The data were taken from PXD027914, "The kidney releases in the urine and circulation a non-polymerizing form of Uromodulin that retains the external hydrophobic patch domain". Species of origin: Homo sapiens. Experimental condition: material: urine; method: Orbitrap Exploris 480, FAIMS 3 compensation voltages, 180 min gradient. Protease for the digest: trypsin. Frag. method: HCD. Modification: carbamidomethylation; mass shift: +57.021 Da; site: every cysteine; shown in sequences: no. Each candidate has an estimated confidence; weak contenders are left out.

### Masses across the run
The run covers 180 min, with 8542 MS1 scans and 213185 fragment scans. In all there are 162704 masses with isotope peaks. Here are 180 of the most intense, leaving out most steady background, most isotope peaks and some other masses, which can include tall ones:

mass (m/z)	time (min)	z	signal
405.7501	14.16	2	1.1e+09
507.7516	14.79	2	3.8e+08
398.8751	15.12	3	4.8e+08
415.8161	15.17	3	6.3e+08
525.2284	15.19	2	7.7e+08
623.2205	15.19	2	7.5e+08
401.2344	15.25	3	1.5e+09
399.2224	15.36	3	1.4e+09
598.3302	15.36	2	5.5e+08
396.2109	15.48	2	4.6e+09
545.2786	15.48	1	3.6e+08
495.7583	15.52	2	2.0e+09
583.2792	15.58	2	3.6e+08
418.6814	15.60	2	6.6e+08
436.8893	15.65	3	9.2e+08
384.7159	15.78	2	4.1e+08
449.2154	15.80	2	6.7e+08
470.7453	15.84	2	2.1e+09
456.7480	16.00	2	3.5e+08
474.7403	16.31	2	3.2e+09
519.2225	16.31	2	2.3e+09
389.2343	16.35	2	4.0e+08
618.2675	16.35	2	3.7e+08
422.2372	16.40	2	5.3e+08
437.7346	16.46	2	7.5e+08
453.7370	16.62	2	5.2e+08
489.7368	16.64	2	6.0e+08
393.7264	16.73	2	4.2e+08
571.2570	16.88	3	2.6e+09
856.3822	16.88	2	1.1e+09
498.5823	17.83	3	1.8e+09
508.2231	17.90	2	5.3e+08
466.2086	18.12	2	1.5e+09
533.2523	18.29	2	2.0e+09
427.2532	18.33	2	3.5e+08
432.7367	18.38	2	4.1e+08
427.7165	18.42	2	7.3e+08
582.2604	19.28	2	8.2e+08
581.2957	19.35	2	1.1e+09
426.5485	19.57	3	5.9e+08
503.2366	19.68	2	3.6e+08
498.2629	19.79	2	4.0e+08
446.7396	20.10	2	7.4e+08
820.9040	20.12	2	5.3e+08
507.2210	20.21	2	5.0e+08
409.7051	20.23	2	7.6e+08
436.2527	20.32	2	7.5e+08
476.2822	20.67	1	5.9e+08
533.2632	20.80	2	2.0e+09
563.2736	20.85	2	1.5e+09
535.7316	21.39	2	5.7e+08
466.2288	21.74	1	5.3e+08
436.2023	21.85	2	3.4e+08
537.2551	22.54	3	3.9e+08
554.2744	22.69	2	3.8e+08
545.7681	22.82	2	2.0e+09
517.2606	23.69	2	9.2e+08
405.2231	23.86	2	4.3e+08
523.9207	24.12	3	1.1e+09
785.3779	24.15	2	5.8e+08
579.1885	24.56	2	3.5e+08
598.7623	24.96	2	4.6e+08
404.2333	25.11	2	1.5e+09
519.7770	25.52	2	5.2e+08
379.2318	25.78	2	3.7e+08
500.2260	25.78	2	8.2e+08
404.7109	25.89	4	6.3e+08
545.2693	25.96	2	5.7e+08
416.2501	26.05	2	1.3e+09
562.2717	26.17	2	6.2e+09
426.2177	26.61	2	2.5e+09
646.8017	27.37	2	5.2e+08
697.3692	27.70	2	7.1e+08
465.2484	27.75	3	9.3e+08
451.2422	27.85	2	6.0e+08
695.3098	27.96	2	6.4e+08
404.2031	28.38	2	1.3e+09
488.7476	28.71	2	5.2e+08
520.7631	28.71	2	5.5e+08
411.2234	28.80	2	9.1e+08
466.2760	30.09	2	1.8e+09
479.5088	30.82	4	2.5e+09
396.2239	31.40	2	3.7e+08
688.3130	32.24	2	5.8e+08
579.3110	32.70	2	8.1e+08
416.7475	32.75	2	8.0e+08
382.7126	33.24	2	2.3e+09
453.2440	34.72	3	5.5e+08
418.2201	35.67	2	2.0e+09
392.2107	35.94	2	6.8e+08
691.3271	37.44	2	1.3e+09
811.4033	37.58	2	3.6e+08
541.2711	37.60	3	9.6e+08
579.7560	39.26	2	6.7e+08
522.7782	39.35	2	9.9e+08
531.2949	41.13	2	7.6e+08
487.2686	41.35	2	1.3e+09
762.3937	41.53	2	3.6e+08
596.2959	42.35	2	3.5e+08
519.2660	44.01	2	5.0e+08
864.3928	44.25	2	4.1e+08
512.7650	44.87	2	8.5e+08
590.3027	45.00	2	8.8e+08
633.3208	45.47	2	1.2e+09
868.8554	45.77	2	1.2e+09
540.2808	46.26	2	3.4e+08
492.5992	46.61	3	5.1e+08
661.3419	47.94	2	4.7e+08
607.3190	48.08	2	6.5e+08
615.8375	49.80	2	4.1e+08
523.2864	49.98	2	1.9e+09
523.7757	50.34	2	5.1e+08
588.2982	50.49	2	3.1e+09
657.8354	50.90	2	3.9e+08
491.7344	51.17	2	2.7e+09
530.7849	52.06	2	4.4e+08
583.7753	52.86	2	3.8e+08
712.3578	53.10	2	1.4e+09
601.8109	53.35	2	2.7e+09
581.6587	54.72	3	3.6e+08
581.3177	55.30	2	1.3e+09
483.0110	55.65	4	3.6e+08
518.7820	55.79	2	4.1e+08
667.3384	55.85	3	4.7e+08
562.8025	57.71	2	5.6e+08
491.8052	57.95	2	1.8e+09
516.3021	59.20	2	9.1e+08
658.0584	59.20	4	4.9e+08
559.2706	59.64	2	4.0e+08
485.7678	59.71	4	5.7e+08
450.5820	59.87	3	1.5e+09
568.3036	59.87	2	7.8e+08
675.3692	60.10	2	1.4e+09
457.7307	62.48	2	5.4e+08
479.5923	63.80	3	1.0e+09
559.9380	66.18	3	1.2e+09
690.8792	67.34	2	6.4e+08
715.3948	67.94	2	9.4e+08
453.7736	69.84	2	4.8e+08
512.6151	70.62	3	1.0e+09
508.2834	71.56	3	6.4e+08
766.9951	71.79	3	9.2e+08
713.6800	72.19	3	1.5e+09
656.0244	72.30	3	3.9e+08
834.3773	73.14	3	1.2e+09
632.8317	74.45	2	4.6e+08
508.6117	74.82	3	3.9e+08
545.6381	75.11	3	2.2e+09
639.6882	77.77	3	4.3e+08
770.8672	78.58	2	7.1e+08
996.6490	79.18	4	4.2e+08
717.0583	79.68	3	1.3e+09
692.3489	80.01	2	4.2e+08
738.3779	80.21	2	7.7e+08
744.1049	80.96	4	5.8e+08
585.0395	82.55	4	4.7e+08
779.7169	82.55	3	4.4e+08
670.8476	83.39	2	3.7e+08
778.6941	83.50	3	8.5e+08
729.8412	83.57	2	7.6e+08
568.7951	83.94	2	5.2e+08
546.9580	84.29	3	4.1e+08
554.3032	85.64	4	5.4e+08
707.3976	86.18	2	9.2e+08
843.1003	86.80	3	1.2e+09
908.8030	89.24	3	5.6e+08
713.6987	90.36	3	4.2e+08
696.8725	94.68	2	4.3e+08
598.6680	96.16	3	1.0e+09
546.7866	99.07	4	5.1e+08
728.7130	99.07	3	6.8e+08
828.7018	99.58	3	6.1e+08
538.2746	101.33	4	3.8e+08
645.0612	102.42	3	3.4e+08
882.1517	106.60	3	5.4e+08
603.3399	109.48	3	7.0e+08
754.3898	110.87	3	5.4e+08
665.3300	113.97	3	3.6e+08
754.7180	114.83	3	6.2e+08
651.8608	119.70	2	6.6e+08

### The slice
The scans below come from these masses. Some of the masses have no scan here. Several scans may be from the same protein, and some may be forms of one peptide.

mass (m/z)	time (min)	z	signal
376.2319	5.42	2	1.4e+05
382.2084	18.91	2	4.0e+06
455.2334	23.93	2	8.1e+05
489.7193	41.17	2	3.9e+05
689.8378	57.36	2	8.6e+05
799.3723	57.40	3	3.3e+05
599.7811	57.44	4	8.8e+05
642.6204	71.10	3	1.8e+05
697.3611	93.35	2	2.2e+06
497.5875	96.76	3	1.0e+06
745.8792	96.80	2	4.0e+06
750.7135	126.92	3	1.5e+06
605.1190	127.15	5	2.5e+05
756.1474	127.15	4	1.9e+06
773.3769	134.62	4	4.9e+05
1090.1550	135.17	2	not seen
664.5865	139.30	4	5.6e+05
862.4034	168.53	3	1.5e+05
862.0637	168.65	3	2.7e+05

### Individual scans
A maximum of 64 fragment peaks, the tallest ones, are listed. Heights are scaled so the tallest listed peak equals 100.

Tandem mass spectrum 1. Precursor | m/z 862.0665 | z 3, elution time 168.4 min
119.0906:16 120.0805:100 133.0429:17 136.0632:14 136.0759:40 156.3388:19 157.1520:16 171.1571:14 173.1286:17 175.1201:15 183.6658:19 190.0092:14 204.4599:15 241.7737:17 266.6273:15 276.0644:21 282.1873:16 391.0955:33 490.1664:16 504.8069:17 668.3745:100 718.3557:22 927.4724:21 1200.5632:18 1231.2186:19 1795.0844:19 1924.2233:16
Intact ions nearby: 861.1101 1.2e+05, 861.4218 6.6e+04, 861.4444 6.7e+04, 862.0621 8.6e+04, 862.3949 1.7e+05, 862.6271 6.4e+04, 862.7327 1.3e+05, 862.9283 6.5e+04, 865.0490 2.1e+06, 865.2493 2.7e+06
Ranking:
1. DCDVLTAVSEFFNASCVPVNNPK isolated at M+1: 55%
2. DCDVLTAVSEFFN(deam)ASCVPVNNPK: 5%
3. something else: 40%
The extra dalton could be deamidation or an isotope peak.
Source protein: Melanotransferrin (MELTF, P08582), if the peptide is right
Peak assignments (top candidate): 120.08 (F immonium) | 133.04 (C(cam) immonium) | 276.06 (b2) | 391.10 (b3) | 490.17 (b4) | 668.37 (y6) | 927.47 (y8)

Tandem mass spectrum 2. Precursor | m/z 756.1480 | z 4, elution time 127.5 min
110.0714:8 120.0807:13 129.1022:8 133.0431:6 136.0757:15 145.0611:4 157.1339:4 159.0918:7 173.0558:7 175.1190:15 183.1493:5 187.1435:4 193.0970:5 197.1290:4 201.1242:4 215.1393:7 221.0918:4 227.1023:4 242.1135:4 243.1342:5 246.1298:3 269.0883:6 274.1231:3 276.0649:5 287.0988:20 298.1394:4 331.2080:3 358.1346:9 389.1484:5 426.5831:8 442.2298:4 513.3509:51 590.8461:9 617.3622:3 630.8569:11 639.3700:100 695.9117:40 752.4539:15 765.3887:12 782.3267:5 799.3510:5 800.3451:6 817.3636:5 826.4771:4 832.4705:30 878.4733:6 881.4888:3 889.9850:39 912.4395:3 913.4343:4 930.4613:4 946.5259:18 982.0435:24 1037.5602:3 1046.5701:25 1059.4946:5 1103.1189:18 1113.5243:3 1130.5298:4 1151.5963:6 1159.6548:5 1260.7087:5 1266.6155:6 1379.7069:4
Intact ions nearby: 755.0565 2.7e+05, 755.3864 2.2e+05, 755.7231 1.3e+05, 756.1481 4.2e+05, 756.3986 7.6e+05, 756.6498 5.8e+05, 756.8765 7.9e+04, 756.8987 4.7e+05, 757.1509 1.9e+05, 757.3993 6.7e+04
Ranking:
1. DGNASGTTLLEALDCILPPTRPTDKPLR: 99%
Source protein: Elongation factor 1-alpha 1 (EEF1A1, P68104) (or a close relative)
Peak assignments: 133.04 (C(cam) immonium) | 145.06 (a2) | 173.06 (b2) | 175.12 (y1) | 187.14 (internal-TL-CO) | 197.13 (internal-TL-H2O) | 215.14 (internal-TL) | 243.13 (internal-LE) | 269.09 (b3-H2O) | 274.12 (internal-CI) | 276.06 (internal-DC) | 287.10 (b3) | 358.13 (b4) | 389.15 (internal-LDC) | 426.58 (y11+++) | 442.23 (internal-PTDK) | 513.35 (y4) | 590.85 (y10++) | 630.86 (y11-NH3++) | 639.37 (y11++) | 695.91 (y12++) | 752.45 (y13++) | 799.35 (b9-H2O) | 800.35 (b9-NH3) | 817.36 (b9) | 826.48 (y7) | 832.47 (y14++) | 889.99 (y15++) | 912.44 (b10-H2O) | 913.43 (b10-NH3) | 930.46 (b10) | 946.53 (y16++) | 982.04 (y17++) | 1037.56 (y18-H2O++) | 1046.57 (y18++) | 1059.49 (b11) | 1130.53 (b12) | 1159.65 (y20++) | 1260.71 (y22++)

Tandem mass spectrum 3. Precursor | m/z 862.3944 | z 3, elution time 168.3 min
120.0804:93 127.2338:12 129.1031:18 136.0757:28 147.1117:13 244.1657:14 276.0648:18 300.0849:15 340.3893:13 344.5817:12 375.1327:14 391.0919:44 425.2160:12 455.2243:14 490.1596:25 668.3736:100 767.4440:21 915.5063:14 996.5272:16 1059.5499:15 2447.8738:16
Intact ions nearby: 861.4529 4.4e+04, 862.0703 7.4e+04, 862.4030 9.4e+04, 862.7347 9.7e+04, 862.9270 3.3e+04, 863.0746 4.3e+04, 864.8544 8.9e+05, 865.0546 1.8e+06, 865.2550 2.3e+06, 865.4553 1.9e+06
Ranking:
1. DCDVLTAVSEFFN(deam)ASCVPVNNPK isolated at M+1: 90%
Source protein: Melanotransferrin (MELTF, P08582)
Peak assignments: 120.08 (F immonium) | 129.10 (y1-H2O) | 147.11 (y1) | 244.17 (y2) | 276.06 (b2) | 375.13 (internal-CDV) | 391.09 (b3) | 425.22 (internal-PVNN) | 455.22 (y4-NH3) | 490.16 (b4) | 668.37 (y6) | 767.44 (y7)

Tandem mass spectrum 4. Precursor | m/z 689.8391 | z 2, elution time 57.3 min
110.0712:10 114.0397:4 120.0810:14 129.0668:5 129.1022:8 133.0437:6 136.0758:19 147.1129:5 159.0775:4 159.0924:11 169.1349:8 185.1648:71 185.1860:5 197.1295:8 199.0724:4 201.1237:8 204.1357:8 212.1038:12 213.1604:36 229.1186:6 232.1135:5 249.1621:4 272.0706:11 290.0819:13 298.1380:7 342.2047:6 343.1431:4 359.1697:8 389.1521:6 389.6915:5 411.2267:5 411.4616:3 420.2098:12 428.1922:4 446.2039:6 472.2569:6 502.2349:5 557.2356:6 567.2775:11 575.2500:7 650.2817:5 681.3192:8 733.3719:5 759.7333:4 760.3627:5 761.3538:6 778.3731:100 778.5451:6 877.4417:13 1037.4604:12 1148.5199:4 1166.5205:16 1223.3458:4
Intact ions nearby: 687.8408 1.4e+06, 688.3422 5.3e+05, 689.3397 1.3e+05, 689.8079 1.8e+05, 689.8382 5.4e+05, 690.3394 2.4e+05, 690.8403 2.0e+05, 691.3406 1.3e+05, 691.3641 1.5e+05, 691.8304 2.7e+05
Ranking:
1. LVECVPNFSEGK: 99%
Source protein: Formimidoyltransferase-cyclodeaminase (FTCD, O95954)
Peak assignments: 120.08 (F immonium) | 129.10 (y1-H2O) | 133.04 (C(cam) immonium) | 147.11 (y1) | 169.13 (internal-VP-CO) | 185.16 (a2) | 197.13 (internal-VP) | 201.12 (internal-VE-CO) | 204.14 (y2) | 212.10 (internal-PN) | 213.16 (b2) | 229.12 (internal-VE) | 272.07 (internal-EC-H2O) | 290.08 (internal-EC) | 342.20 (b3) | 359.17 (internal-PNF) | 389.15 (internal-VEC) | 389.69 (y7++) | 420.21 (y4) | 446.20 (internal-PNFS) | 502.23 (b4) | 567.28 (y5) | 575.25 (y10-NH3++) | 681.32 (y6) | 760.36 (y7-H2O) | 761.35 (y7-NH3) | 778.37 (y7) | 877.44 (y8) | 1148.52 (y10-H2O) | 1166.52 (y10)

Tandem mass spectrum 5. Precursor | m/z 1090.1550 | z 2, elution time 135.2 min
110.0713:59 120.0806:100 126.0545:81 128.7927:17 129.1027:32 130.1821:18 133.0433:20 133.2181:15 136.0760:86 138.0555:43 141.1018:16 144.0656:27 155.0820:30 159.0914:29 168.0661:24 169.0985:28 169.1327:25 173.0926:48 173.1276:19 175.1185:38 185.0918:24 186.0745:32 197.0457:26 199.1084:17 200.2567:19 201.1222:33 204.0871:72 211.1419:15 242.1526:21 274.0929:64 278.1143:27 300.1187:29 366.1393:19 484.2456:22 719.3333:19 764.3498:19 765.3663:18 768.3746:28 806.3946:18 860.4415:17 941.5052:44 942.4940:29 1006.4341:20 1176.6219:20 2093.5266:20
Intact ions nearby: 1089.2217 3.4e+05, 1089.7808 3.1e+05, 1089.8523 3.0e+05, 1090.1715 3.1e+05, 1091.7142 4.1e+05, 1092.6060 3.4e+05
Ranking: unknown

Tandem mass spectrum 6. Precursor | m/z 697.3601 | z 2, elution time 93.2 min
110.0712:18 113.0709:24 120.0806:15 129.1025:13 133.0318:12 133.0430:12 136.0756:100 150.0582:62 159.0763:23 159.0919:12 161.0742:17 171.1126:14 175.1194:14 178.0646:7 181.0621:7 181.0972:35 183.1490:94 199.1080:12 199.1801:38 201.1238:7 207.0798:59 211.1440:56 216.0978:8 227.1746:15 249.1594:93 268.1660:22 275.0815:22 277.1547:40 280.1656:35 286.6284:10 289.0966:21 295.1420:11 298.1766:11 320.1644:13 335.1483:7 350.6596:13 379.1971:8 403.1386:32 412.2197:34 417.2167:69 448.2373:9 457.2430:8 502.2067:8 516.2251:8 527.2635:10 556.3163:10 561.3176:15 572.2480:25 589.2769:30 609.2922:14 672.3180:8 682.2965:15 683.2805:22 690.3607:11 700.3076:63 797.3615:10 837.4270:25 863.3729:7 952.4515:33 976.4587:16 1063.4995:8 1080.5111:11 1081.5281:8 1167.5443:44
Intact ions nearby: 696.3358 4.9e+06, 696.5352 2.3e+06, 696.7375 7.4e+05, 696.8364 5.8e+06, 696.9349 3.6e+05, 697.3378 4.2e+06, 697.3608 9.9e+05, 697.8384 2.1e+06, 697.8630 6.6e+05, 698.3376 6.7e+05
Ranking:
1. LLSQDFELLCR: 99%
Source protein: Melanotransferrin (MELTF, P08582)
Peak assignments: 120.08 (F immonium) | 133.04 (C(cam) immonium) | 175.12 (y1) | 199.18 (a2) | 227.17 (b2) | 335.15 (y2) | 448.24 (y3) | 561.32 (y4) | 690.36 (y5) | 837.43 (y6) | 952.45 (y7) | 1080.51 (y8) | 1167.54 (y9)

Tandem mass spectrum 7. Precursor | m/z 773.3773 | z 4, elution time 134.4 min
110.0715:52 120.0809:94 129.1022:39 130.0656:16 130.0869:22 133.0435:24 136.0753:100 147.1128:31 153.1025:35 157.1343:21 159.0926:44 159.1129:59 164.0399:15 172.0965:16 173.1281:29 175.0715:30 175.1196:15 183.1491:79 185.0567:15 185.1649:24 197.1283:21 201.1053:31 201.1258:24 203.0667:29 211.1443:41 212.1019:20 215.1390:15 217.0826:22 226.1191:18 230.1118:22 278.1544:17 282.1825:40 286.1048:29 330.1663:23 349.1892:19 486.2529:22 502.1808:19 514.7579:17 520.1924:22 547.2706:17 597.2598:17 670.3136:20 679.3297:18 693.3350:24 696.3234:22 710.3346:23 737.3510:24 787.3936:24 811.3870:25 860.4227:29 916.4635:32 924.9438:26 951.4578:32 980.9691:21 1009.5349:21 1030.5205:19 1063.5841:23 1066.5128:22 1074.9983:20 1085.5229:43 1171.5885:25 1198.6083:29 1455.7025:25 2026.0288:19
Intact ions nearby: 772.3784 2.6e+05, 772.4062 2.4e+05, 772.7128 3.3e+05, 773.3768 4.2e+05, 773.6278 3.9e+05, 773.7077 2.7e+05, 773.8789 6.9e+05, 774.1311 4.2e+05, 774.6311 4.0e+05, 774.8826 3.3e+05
Ranking:
1. DSTSELVPIATQTYEAWLGHEYLHAMK: 99%
Source protein: Melanotransferrin (MELTF, P08582)
Peak assignments: 110.07 (H immonium) | 129.10 (y1-H2O) | 130.09 (y1-NH3) | 136.08 (Y immonium) | 147.11 (y1) | 159.09 (W immonium) | 175.07 (a2) | 185.06 (b2-H2O) | 203.07 (b2) | 278.15 (y2) | 282.18 (internal-PIA) | 286.10 (b3-H2O) | 330.17 (internal-SEL) | 349.19 (y3) | 486.25 (y4) | 502.18 (b5-H2O) | 514.76 (y8++) | 520.19 (b5) | 693.34 (y17+++) | 811.39 (b8-H2O) | 924.94 (y15++) | 1066.51 (y18-NH3++) | 1075.00 (y18++) | 1085.52 (y9) | 1171.59 (y20-NH3++) | 1198.61 (y10) | 1455.70 (y12)

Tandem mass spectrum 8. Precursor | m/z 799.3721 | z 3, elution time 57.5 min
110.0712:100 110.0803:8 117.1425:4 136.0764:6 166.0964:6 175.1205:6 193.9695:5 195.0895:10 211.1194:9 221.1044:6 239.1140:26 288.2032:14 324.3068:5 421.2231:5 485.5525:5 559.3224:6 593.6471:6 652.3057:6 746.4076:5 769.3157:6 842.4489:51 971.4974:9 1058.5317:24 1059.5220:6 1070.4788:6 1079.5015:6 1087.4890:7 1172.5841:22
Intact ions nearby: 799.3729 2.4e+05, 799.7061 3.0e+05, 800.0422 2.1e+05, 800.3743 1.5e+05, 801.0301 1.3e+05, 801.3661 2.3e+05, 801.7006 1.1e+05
Ranking:
1. HTTVFDNTNGHNSEPWAAELR: 90%
Source protein: Melanotransferrin (MELTF, P08582)
Peak assignments: 110.07 (H immonium) | 175.12 (y1) | 195.09 (internal-GH) | 211.12 (a2) | 221.10 (b2-H2O) | 239.11 (b2) | 288.20 (y2) | 421.22 (b4-H2O) | 559.32 (y5) | 769.32 (b14-NH3++) | 842.45 (y7) | 971.50 (y8) | 1058.53 (y9) | 1070.48 (y19-H2O++) | 1079.50 (y19++) | 1087.49 (b10) | 1172.58 (y10)

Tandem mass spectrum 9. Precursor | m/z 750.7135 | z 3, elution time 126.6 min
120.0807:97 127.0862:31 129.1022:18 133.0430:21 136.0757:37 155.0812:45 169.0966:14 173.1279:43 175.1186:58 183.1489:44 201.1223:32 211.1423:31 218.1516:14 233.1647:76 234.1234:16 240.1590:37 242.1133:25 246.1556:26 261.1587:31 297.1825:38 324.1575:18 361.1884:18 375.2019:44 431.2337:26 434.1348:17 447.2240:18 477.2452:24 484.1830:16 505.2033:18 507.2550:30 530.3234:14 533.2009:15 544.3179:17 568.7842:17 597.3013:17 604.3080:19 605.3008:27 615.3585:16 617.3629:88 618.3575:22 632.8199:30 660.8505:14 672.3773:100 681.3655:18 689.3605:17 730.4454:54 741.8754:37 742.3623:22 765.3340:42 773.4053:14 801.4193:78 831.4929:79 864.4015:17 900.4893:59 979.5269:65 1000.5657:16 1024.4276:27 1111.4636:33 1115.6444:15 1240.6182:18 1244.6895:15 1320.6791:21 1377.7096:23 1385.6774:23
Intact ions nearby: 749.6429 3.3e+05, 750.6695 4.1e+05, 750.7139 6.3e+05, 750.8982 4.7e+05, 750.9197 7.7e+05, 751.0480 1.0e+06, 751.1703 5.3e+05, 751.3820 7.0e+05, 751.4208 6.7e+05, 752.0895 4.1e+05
Ranking:
1. TVYTFVGPPECVVEGALNAAR: 99%
Source protein: Formimidoyltransferase-cyclodeaminase (FTCD, O95954)
Peak assignments: 120.08 (F immonium) | 133.04 (C(cam) immonium) | 136.08 (Y immonium) | 173.13 (a2) | 175.12 (y1) | 201.12 (b2) | 246.16 (y2) | 324.16 (internal-PPE) | 431.23 (y4) | 447.22 (b4-H2O) | 484.18 (internal-PPEC) | 544.32 (y5) | 615.36 (y6) | 672.38 (y7) | 741.88 (y14++) | 801.42 (y8) | 900.49 (y9) | 1385.68 (y13)

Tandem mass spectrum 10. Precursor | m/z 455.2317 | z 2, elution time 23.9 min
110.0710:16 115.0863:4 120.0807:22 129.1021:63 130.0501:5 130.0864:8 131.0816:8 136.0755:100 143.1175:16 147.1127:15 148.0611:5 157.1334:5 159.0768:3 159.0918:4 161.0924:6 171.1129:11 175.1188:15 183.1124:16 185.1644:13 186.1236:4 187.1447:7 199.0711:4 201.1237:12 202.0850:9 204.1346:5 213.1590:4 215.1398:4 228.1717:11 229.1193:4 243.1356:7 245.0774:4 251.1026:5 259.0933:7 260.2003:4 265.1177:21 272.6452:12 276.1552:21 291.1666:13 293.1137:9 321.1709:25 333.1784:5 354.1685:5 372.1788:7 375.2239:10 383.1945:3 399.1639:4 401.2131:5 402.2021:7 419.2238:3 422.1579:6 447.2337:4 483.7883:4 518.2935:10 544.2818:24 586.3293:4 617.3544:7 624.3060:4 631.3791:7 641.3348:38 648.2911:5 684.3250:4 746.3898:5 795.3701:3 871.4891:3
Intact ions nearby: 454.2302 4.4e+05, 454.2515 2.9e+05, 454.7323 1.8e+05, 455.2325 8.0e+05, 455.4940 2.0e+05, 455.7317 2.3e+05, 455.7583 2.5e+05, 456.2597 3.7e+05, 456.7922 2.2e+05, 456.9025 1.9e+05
Ranking:
1. YEEIVKE: 75%
2. something else: 25%
Source protein: Elongation factor 1-alpha 1 (EEF1A1, P68104) (or a close relative), if the peptide is right
Peak assignments: 130.05 (y1-H2O) | 136.08 (Y immonium) | 148.06 (y1) | 265.12 (a2) | 276.16 (y2) | 293.11 (b2) | 354.17 (internal-EEI-H2O) | 372.18 (internal-EEI) | 375.22 (y3) | 422.16 (b3) | 617.35 (y5) | 746.39 (y6)

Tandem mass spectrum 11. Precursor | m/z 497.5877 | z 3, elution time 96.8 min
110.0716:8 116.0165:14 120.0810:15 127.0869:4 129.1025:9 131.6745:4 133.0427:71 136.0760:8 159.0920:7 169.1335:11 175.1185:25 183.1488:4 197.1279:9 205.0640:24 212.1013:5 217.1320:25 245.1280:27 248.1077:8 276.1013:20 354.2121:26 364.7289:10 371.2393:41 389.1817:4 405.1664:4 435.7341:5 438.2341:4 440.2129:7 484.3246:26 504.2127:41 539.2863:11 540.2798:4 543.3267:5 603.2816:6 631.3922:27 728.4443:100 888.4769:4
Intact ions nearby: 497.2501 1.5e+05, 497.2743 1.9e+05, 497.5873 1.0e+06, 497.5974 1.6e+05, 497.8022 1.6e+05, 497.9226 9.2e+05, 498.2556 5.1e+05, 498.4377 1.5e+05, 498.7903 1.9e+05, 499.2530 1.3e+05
Ranking:
1. M(ox)GALDVCPFIPVR: 99%
Source protein: Formimidoyltransferase-cyclodeaminase (FTCD, O95954)
Peak assignments: 120.08 (F immonium) | 133.04 (C(cam) immonium) | 169.13 (internal-PV-CO) | 175.12 (y1) | 197.13 (internal-PV) | 205.06 (b2) | 212.10 (b3-CH4SO) | 217.13 (internal-PF-CO) | 245.13 (internal-PF) | 248.11 (a3) | 276.10 (b3) | 354.21 (y3-NH3) | 364.73 (y6++) | 371.24 (y3) | 389.18 (b4) | 440.21 (b5-CH4SO) | 484.32 (y4) | 504.21 (b5) | 539.29 (b6-CH4SO) | 603.28 (b6) | 631.39 (y5) | 728.44 (y6) | 888.48 (y7)

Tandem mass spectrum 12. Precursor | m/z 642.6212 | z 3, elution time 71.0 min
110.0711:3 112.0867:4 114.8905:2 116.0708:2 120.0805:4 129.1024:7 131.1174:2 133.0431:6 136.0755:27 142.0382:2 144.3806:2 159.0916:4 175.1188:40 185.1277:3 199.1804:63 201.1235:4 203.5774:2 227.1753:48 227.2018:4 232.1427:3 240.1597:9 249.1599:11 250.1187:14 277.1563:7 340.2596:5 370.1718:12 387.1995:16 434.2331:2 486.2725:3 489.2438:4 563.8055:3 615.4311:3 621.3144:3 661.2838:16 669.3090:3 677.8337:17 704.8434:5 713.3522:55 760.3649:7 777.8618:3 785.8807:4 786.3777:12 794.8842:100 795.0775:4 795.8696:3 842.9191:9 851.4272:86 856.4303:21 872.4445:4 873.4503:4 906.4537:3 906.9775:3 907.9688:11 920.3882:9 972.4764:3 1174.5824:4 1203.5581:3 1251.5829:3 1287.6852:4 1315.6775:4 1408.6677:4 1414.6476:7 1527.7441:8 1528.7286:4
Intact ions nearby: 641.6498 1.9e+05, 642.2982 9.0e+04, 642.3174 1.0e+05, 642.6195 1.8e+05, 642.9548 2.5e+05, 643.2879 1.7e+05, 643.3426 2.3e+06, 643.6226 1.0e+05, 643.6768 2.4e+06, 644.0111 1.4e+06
Ranking:
1. NYPSSLCALCVGDEQGR: 90%
Source protein: Melanotransferrin (MELTF, P08582)
Peak assignments: 112.09 (R-NH3 immonium) | 133.04 (C(cam) immonium) | 136.08 (Y immonium) | 175.12 (y1) | 232.14 (y2) | 250.12 (a2) | 489.24 (y4) | 661.28 (y6) | 760.36 (y7) | 920.39 (y8)

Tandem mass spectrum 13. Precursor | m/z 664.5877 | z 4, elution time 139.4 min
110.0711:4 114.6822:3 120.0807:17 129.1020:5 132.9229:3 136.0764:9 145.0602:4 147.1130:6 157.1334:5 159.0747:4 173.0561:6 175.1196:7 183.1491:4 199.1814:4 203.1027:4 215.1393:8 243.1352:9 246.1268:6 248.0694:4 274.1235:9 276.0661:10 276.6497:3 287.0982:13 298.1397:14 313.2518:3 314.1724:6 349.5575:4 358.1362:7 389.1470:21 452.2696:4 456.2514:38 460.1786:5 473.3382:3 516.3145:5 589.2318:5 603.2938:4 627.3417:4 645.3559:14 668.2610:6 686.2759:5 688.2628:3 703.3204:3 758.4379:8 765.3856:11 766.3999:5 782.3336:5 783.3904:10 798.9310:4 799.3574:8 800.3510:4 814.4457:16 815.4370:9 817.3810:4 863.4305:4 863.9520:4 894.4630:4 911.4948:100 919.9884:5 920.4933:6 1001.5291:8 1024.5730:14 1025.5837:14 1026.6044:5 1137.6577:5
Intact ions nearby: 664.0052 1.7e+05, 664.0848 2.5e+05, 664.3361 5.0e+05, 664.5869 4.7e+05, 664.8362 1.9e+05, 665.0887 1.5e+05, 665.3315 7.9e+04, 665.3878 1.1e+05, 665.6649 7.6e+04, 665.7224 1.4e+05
Relative to scan 2, the neutral mass is about 366.24 Da lighter. The peaks in common include that scan's b2, b3, b4 and b9. Moved by the same mass, divided by the ion's charge: that scan's y4 to 147.11 (y1 here), y11++ to 456.25 (y8++ here), y17++ to 798.93 (y14++ here).
Ranking:
1. DGNASGTTLLEALDCILPPTRPTDK: 90%
Source protein: Elongation factor 1-alpha 1 (EEF1A1, P68104) (or a close relative)
Peak assignments: 129.10 (y1-H2O) | 145.06 (a2) | 147.11 (y1) | 159.07 (internal-AS) | 173.06 (b2) | 203.10 (internal-TT) | 215.14 (internal-TL) | 243.14 (internal-LE) | 246.13 (internal-CI-CO) | 248.07 (internal-DC-CO) | 274.12 (internal-CI) | 276.07 (internal-DC) | 287.10 (b3) | 314.17 (internal-LEA) | 358.14 (b4) | 389.15 (internal-LDC) | 456.25 (y8++) | 686.28 (b8-H2O) | 798.93 (y14++) | 799.36 (b9-H2O) | 800.35 (b9-NH3) | 814.45 (y7) | 817.38 (b9) | 894.46 (y8-NH3) | 911.49 (y8) | 919.99 (y16++) | 920.49 (y16++ M+1) | 1024.57 (y9) | 1025.58 (y9 M+1) | 1137.66 (y10)

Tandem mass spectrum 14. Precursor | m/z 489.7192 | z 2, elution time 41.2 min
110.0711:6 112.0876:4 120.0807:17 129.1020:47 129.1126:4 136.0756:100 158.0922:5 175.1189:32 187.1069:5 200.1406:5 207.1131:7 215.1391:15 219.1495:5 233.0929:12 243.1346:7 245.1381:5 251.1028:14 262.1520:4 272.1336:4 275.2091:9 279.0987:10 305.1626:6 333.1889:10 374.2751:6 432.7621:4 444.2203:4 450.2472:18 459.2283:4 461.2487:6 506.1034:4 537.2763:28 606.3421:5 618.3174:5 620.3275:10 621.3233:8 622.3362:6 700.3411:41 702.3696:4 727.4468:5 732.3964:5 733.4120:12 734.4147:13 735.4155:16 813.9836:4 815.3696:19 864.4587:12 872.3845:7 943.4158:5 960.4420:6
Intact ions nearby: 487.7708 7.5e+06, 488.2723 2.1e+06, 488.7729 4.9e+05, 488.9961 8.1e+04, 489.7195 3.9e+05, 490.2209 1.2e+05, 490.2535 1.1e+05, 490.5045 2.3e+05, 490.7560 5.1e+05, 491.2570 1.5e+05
Ranking:
1. YDYSGAFR: 99%
Source protein: Melanotransferrin (MELTF, P08582)
Peak assignments: 112.09 (R-NH3 immonium) | 120.08 (F immonium) | 129.11 (R immonium) | 136.08 (Y immonium) | 158.09 (y1-NH3) | 175.12 (y1) | 251.10 (a2) | 279.10 (b2) | 305.16 (y2-NH3) | 450.25 (y4) | 537.28 (y5) | 700.34 (y6) | 815.37 (y7)

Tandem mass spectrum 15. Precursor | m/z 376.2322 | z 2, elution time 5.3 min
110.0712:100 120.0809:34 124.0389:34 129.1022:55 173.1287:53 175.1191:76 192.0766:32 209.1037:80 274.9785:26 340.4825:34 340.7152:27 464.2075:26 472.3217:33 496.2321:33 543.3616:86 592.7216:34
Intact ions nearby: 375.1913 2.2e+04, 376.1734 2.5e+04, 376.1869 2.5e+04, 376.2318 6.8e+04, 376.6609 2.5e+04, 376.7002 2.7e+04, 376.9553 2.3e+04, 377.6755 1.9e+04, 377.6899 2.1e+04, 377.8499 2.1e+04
Ranking:
1. AHAVVVR: 99%
Source protein: Melanotransferrin (MELTF, P08582)
Peak assignments: 110.07 (H immonium) | 175.12 (y1) | 209.10 (b2) | 340.72 (y6++) | 472.32 (y4) | 543.36 (y5)

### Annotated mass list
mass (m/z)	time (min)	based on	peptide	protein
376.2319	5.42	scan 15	AHAVVVR	MELTF
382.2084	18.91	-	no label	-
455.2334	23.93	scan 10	YEEIVKE (uncertain)	EEF1A1 (or a close relative), if the peptide is right
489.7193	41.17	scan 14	YDYSGAFR	MELTF
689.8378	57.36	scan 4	LVECVPNFSEGK	FTCD
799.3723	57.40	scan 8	HTTVFDNTNGHNSEPWAAELR	MELTF
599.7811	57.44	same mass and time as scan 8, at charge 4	HTTVFDNTNGHNSEPWAAELR	MELTF
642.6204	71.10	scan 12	NYPSSLCALCVGDEQGR	MELTF
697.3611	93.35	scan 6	LLSQDFELLCR	MELTF
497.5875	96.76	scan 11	M(ox)GALDVCPFIPVR	FTCD
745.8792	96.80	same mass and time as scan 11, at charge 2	M(ox)GALDVCPFIPVR	FTCD
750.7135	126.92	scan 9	TVYTFVGPPECVVEGALNAAR	FTCD
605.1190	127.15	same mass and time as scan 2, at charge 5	DGNASGTTLLEALDCILPPTRPTDKPLR	EEF1A1 (or a close relative)
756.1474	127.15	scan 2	DGNASGTTLLEALDCILPPTRPTDKPLR	EEF1A1 (or a close relative)
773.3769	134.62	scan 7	DSTSELVPIATQTYEAWLGHEYLHAMK	MELTF
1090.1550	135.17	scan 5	no label	-
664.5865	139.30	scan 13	DGNASGTTLLEALDCILPPTRPTDK	EEF1A1 (or a close relative)
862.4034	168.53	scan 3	DCDVLTAVSEFFN(deam)ASCVPVNNPK isolated at M+1	MELTF
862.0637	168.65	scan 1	DCDVLTAVSEFFNASCVPVNNPK isolated at M+1 (uncertain)	MELTF, if the peptide is right

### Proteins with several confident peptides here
- Scans 2 and 13: 2 peptides of Elongation factor 1-alpha 1 (EEF1A1, P68104). These scans cover residues 220-247 of its 462 residues. Each could also come from a close relative. Scan 10 may belong here too.
- Scans 3, 6, 7, 8, 12, 14 and 15: 7 peptides of Melanotransferrin (MELTF, P08582). These scans cover residues 208-215, 248-258, 278-284, 327-353, 503-542 and 575-595 of its 738 residues. Scan 1 may belong here too.
- Scans 4, 9 and 11: 3 peptides of Formimidoyltransferase-cyclodeaminase (FTCD, O95954). These scans cover residues 4-15, 47-67 and 85-97 of its 541 residues.